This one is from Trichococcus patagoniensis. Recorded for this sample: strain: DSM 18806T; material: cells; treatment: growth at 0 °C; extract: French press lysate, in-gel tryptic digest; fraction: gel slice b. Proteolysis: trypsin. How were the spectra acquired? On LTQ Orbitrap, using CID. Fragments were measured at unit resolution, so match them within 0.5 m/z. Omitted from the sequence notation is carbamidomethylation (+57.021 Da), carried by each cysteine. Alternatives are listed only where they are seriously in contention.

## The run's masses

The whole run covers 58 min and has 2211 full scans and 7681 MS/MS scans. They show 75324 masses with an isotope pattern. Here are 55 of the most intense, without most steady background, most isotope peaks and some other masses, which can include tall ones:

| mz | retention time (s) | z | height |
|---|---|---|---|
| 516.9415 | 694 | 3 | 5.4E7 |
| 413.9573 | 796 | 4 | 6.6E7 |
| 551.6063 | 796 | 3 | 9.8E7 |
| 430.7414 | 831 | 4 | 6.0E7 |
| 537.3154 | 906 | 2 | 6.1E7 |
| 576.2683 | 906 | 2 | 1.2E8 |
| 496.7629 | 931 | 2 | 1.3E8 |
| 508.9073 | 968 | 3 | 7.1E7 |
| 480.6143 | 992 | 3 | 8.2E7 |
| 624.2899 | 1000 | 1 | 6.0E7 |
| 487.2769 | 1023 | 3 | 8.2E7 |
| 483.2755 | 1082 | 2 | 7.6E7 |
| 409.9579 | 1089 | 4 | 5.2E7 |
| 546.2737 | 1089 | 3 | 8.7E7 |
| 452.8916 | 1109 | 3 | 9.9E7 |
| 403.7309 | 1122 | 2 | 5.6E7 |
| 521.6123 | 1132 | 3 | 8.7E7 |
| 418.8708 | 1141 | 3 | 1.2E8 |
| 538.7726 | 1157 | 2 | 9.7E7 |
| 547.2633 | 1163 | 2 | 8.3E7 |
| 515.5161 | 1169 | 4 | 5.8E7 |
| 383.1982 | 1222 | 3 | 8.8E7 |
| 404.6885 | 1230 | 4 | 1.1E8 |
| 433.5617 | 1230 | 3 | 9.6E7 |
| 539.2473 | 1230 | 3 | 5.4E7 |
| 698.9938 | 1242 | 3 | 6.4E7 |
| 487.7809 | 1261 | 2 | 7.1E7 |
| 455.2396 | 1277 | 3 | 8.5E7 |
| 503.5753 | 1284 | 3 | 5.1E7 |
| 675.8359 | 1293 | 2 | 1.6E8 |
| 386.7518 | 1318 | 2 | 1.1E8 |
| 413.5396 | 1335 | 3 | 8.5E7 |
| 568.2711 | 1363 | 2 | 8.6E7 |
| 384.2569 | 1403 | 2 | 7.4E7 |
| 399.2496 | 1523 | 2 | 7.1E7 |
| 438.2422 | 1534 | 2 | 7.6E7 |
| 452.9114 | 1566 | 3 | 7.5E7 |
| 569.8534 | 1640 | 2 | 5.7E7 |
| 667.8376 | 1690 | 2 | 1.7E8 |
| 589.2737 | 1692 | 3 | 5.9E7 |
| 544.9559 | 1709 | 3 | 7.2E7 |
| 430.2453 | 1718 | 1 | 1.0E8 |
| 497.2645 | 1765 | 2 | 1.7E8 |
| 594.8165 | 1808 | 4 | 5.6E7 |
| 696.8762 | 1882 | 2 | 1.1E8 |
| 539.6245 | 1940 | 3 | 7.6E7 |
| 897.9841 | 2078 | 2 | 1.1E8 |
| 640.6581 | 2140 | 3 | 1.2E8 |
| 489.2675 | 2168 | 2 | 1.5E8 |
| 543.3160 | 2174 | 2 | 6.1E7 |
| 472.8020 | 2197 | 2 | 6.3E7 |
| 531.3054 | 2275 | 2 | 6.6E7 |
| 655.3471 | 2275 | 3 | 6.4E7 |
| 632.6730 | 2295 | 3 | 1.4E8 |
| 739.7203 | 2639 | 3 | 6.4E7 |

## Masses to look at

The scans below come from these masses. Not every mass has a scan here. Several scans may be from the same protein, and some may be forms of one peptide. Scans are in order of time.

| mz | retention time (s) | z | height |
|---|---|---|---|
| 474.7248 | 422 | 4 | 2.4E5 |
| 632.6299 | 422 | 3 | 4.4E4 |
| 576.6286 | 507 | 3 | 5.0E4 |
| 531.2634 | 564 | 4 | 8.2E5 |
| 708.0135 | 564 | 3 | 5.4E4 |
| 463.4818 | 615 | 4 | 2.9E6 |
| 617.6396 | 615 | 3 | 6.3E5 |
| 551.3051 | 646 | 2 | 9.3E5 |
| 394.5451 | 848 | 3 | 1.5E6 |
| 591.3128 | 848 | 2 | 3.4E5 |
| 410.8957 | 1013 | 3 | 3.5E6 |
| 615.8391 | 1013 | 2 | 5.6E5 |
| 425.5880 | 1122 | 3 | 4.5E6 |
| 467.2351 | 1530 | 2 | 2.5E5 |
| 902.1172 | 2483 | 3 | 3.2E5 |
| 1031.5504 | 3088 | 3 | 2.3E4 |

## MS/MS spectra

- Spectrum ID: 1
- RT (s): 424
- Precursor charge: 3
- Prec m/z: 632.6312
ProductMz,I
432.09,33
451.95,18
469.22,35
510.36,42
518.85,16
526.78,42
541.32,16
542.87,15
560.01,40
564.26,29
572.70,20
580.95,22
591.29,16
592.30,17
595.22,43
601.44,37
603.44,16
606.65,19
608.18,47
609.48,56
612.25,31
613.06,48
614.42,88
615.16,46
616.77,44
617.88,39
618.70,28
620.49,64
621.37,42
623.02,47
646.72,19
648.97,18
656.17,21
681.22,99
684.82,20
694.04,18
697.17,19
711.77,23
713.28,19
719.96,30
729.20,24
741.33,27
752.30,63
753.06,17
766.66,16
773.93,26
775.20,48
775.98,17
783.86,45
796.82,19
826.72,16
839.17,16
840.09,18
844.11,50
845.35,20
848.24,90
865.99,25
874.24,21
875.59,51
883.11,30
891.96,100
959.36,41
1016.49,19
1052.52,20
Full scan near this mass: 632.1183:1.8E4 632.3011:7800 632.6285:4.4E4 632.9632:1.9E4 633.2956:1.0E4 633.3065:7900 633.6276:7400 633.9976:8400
Peptide call: LSEQKEEN[+0.9840]GQAGNPEHK, 98%
Fragment annotation: 469.22 (y9²⁺), 510.36 (y4), 526.78 (y10²⁺), 572.70 (b10²⁺), 591.29 (y11²⁺), 595.22 (y16³⁺), 608.18 (b11²⁺), 656.17 (y12²⁺), 681.22 (y6), 694.04 (b13²⁺), 719.96 (y13²⁺), 752.30 (y7), 783.86 (y14²⁺), 848.24 (y15²⁺), 875.59 (b16²⁺), 891.96 (y16²⁺), 959.36 (b8), 1016.49 (b9), 1052.52 (y10)

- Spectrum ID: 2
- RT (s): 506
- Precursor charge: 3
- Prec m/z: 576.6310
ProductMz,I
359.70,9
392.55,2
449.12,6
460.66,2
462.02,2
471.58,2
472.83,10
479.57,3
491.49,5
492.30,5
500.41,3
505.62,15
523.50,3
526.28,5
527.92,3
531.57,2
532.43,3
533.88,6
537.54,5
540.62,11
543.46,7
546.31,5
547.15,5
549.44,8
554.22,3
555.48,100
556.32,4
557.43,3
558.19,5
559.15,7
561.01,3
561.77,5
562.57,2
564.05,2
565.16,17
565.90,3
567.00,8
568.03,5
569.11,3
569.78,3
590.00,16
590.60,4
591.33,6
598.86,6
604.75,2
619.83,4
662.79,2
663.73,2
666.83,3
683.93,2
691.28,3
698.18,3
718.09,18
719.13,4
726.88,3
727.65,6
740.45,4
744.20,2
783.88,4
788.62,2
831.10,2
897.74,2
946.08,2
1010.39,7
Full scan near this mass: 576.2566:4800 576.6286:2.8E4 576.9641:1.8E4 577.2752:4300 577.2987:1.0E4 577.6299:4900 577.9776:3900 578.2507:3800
Peptide call: M[+15.9949]QQKHDLIKGM[+15.9949]NPR, 99%
Fragment annotation: 359.70 (y6²⁺), 472.83 (y8²⁺), 505.62 (b8²⁺), 590.00 (y5), 718.09 (y6), 719.13 (y6 13C), 831.10 (y7), 1010.39 (b8)

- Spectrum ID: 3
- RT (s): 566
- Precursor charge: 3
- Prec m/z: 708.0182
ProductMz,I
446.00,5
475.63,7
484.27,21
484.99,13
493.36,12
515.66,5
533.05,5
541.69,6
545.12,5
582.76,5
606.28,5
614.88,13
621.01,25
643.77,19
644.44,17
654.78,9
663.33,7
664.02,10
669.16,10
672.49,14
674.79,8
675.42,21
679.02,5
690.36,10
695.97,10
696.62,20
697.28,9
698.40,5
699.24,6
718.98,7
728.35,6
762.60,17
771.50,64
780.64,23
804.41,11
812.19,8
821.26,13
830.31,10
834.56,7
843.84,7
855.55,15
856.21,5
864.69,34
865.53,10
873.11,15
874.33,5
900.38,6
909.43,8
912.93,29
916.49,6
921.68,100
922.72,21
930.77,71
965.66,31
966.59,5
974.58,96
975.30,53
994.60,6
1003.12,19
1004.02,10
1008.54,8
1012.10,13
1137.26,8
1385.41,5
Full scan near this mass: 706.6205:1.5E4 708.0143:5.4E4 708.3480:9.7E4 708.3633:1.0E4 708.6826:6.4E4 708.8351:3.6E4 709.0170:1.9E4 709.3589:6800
Peptide call: VYNSVSENEDASRRPKDR, 99%
Fragment annotation: 493.36 (y8²⁺), 582.76 (y15³⁺), 621.01 (y16³⁺), 663.33 (y11-H2O²⁺), 672.49 (y11²⁺), 771.50 (y13-H2O²⁺), 780.64 (y13²⁺), 804.41 (b14²⁺), 830.31 (y14²⁺), 864.69 (y15-H2O²⁺), 921.68 (y16-H2O²⁺), 930.77 (y16²⁺), 965.66 (b17-H2O²⁺), 974.58 (b17²⁺), 1003.12 (y17-H2O²⁺), 1012.10 (y17²⁺)

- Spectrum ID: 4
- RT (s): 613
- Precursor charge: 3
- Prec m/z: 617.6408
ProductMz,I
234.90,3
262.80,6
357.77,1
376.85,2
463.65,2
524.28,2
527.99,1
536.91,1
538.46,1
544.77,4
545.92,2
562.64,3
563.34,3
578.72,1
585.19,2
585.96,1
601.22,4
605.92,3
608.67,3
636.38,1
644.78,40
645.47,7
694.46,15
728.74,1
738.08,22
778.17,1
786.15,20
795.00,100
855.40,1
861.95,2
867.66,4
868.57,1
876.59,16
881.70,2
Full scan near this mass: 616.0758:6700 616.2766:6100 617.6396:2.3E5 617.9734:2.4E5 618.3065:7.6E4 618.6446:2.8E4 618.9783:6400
Relative to scan 3, the neutral mass is about 271.13 Da lighter. Moved by the same mass, divided by the ion's charge: that scan's y13²⁺ to 644.78 (y11²⁺ here), y14²⁺ to 694.46 (y12²⁺ here), y16²⁺ to 795.00 (y14²⁺ here), y17²⁺ to 876.59 (y15²⁺ here).
Peptide call: VYNSVSENEDASRRPK, 99%
Fragment annotation: 234.90 (a2), 262.80 (b2), 601.22 (y10²⁺), 644.78 (y11²⁺), 694.46 (y12²⁺), 738.08 (y13²⁺), 786.15 (y14-NH3²⁺ or y14-H2O²⁺), 795.00 (y14²⁺), 876.59 (y15²⁺)

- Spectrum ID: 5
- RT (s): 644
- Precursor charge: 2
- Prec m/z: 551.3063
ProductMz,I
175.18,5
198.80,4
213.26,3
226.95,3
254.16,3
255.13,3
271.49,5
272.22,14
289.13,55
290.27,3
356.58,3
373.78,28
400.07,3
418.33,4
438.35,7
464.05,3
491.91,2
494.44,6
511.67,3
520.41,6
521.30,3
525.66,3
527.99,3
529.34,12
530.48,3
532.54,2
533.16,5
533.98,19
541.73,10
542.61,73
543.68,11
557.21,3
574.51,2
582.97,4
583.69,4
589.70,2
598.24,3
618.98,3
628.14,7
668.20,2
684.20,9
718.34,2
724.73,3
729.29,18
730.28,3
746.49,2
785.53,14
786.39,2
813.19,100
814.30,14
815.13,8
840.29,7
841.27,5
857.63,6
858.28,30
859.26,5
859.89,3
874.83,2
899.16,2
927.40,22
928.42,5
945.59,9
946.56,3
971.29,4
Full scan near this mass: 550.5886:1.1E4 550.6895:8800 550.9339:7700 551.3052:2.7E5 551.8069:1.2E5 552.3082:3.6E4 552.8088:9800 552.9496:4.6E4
Peptide call: LLETARENR, 98%
Fragment annotation: 175.18 (y1), 226.95 (b2), 289.13 (y2), 373.78 (y6²⁺), 400.07 (y3-H2O), 542.61 (p-H2O²⁺), 557.21 (y4-NH3), 684.20 (b6), 729.29 (y6-NH3), 730.28 (y6-NH3 13C), 813.19 (b7), 814.30 (b7 13C), 858.28 (y7-NH3), 859.26 (y7-NH3 13C), 927.40 (b8), 928.42 (b8 13C)

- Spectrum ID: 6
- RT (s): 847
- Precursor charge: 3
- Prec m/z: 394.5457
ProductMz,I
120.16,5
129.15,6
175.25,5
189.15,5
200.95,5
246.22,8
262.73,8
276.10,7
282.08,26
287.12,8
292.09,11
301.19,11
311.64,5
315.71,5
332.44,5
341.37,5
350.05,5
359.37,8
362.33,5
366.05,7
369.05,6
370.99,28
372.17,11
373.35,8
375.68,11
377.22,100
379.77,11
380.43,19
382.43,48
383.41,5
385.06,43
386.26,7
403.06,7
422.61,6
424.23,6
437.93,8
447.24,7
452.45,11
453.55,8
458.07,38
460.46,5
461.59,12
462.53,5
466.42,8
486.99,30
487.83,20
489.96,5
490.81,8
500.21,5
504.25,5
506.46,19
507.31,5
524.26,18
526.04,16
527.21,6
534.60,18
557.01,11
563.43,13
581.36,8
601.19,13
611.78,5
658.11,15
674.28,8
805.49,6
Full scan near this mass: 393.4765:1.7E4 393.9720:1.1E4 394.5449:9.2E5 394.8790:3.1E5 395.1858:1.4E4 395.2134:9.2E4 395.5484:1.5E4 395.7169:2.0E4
Peptide call: IKEETGFTTR, 99%
Fragment annotation: 262.73 (y4²⁺), 276.10 (y2), 282.08 (y5-H2O²⁺), 292.09 (b5-H2O²⁺), 301.19 (b5²⁺), 370.99 (b3), 377.22 (y3), 403.06 (b7²⁺), 500.21 (b4), 504.25 (b9²⁺), 524.26 (y4), 534.60 (y9²⁺), 581.36 (y5), 601.19 (b5), 658.11 (b6), 805.49 (b7)

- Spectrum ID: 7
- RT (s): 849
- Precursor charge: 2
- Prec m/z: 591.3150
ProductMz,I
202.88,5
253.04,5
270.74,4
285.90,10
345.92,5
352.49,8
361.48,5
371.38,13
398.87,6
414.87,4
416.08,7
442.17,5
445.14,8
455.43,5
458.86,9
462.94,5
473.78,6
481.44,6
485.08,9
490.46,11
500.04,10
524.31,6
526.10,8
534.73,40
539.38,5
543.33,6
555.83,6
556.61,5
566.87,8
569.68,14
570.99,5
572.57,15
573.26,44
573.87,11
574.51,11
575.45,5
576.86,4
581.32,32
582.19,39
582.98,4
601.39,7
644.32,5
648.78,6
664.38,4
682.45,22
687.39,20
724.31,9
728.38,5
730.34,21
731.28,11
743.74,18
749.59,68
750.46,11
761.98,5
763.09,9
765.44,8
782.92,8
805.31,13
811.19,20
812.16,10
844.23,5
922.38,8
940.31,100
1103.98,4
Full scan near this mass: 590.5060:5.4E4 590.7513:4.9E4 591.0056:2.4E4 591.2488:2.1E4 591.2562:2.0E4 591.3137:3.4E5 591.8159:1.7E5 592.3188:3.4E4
The same neutral mass as scan 6, in a different charge state and at about the same time. Shared peaks include scan 6's b3, b4, b5, b7, y4, y5 and y9²⁺.
Peptide call: IKEETGFTTR, 99%
Fragment annotation: 371.38 (b3), 500.04 (b4), 524.31 (y4), 534.73 (y9²⁺), 581.32 (y5), 582.19 (p-H2O²⁺), 601.39 (b5), 664.38 (y6-H2O), 682.45 (y6), 805.31 (b7), 811.19 (y7), 812.16 (y7 13C), 922.38 (y8-H2O), 940.31 (y8)

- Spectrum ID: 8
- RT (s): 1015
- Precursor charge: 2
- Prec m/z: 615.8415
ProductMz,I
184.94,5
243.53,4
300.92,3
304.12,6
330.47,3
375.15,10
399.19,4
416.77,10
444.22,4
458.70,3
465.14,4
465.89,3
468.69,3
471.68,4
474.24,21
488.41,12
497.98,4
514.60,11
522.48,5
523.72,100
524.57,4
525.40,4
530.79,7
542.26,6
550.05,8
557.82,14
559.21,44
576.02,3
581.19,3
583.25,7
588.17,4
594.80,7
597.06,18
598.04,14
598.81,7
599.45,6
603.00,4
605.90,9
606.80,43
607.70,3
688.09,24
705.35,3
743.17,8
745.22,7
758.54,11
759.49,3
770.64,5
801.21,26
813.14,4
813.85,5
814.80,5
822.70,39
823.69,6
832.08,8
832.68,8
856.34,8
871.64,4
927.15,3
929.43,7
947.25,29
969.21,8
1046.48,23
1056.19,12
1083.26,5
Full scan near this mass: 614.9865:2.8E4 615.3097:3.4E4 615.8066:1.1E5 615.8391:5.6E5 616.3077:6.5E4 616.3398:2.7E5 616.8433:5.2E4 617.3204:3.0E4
Peptide call: IAVDSEKLAER, 99%
Fragment annotation: 184.94 (b2), 304.12 (y2), 375.15 (y3), 399.19 (b4), 416.77 (y7²⁺), 474.24 (y8²⁺), 488.41 (y4), 514.60 (y9-H2O²⁺), 523.72 (y9²⁺), 559.21 (y10²⁺), 597.06 (b6-H2O), 606.80 (p-H2O²⁺), 743.17 (b7), 745.22 (y6), 832.08 (y7), 856.34 (b8), 929.43 (y8-H2O), 947.25 (y8), 1046.48 (y9), 1056.19 (b10)

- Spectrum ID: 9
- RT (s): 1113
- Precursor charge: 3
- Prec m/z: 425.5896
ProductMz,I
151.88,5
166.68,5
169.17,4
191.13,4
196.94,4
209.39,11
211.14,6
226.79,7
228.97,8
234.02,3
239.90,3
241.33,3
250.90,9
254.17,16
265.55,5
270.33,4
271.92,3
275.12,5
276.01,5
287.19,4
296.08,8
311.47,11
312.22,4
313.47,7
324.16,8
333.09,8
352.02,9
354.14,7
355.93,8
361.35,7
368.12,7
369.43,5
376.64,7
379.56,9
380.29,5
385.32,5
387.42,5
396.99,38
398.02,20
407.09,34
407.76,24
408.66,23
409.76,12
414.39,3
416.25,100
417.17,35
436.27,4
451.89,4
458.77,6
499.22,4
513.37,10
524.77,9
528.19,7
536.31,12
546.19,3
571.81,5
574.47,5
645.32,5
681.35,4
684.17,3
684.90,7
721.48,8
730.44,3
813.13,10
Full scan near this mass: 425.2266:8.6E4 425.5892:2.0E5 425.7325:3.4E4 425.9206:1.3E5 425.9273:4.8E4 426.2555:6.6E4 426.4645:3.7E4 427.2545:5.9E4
Peptide call: unidentified

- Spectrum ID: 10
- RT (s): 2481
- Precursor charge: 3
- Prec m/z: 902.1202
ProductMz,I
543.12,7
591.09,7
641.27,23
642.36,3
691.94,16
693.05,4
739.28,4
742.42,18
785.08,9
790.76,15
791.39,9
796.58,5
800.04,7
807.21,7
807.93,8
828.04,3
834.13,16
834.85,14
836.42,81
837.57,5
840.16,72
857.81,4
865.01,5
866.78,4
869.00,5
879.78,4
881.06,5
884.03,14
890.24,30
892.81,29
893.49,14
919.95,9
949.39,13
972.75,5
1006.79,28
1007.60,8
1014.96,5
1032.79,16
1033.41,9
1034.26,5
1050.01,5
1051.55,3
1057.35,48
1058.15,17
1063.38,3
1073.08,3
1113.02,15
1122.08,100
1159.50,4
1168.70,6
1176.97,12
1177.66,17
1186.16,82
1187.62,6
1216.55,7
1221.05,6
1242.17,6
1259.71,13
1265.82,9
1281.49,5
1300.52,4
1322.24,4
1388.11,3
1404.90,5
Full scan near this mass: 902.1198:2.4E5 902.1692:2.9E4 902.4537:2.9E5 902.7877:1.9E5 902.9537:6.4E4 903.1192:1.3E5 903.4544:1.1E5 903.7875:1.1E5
Peptide call: DAFQETDIIGMTTPVTKYNYQIR, 99%
Fragment annotation: 641.27 (y10²⁺), 691.94 (y11²⁺), 742.42 (y12²⁺), 791.39 (y20³⁺), 807.21 (b7), 807.93 (y13²⁺), 836.42 (y14²⁺), 840.16 (y21³⁺), 884.03 (y15-H2O²⁺), 892.81 (y15²⁺), 949.39 (y16²⁺), 1006.79 (b18²⁺ or y17²⁺), 1033.41 (b9), 1034.26 (b9 13C), 1057.35 (y18²⁺), 1113.02 (y19-H2O²⁺), 1122.08 (y19²⁺), 1186.16 (y20²⁺), 1259.71 (y21²⁺), 1265.82 (b22²⁺)

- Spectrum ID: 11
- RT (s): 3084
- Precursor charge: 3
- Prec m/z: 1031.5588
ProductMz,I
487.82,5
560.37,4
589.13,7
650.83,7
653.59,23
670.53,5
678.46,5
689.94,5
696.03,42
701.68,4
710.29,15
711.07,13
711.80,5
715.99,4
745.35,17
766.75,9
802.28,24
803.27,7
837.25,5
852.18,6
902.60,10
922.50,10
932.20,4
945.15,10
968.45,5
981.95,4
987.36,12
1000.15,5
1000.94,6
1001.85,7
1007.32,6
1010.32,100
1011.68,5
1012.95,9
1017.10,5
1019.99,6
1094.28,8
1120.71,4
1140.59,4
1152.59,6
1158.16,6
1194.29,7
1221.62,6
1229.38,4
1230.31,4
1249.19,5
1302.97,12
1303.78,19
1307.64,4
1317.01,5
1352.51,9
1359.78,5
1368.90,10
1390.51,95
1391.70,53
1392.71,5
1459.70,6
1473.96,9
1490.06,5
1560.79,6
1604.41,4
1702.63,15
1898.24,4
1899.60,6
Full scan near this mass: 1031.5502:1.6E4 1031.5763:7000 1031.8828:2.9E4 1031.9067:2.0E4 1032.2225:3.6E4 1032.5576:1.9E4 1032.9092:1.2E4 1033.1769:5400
Peptide call: M[+15.9949]LQVYKEVIEGLLAVPVYEGQKTPSER, 99%
Fragment annotation: 589.13 (y5), 653.59 (b11²⁺), 696.03 (y19³⁺), 710.29 (b12²⁺), 745.35 (y13²⁺), 766.75 (b13²⁺), 802.28 (b14²⁺), 837.25 (y15²⁺), 922.50 (y17²⁺), 987.36 (y18²⁺), 1007.32 (b8), 1194.29 (y10), 1221.62 (y22²⁺), 1302.97 (y23²⁺ or b23²⁺), 1352.51 (y24²⁺), 1390.51 (y12), 1391.70 (y12 13C), 1459.70 (b26²⁺), 1702.63 (b15)

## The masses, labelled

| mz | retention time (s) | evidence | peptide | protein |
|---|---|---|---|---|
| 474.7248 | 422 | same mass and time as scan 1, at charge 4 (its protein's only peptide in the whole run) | LSEQKEEN[+0.9840]GQAGNPEHK | DNA helicase RecQ (A0A2T5IB84) (rests on one peptide) |
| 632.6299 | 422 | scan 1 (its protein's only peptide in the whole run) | LSEQKEEN[+0.9840]GQAGNPEHK | DNA helicase RecQ (A0A2T5IB84) (rests on one peptide) |
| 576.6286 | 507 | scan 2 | M[+15.9949]QQKHDLIKGM[+15.9949]NPR | ATP-dependent DNA helicase (A0A2T5IMH2) |
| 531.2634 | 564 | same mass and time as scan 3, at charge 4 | VYNSVSENEDASRRPKDR | Serine protease Do (A0A2T5IEH5) |
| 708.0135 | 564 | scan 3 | VYNSVSENEDASRRPKDR | Serine protease Do (A0A2T5IEH5) |
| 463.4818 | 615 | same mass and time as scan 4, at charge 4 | VYNSVSENEDASRRPK | Serine protease Do (A0A2T5IEH5) |
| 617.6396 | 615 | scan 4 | VYNSVSENEDASRRPK | Serine protease Do (A0A2T5IEH5) |
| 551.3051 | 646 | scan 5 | LLETARENR | proS |
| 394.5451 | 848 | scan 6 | IKEETGFTTR | proS |
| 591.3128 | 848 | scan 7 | IKEETGFTTR | proS |
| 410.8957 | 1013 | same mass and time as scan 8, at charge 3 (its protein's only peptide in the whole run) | IAVDSEKLAER | Ferrous iron transport protein B (A0A2T5IQ14) (rests on one peptide) |
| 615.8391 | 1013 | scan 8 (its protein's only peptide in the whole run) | IAVDSEKLAER | Ferrous iron transport protein B (A0A2T5IQ14) (rests on one peptide) |
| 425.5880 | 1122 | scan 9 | not assigned | - |
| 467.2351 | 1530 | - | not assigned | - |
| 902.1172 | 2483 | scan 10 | DAFQETDIIGMTTPVTKYNYQIR | Acetolactate synthase (A0A2T5IKX7) |
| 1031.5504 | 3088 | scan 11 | M[+15.9949]LQVYKEVIEGLLAVPVYEGQKTPSER | proS |

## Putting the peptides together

- Scans 3 and 4: 2 peptides of Serine protease Do (C8U37_11845, A0A2T5IEH5). These scans cover residues 86-103 of its 502 residues.
- Scans 5, 6, 7 and 11: 3 peptides of Proline--tRNA ligase (proS, A0A2T5I971). These scans cover residues 173-199, 387-395 and 440-449 of its 479 residues.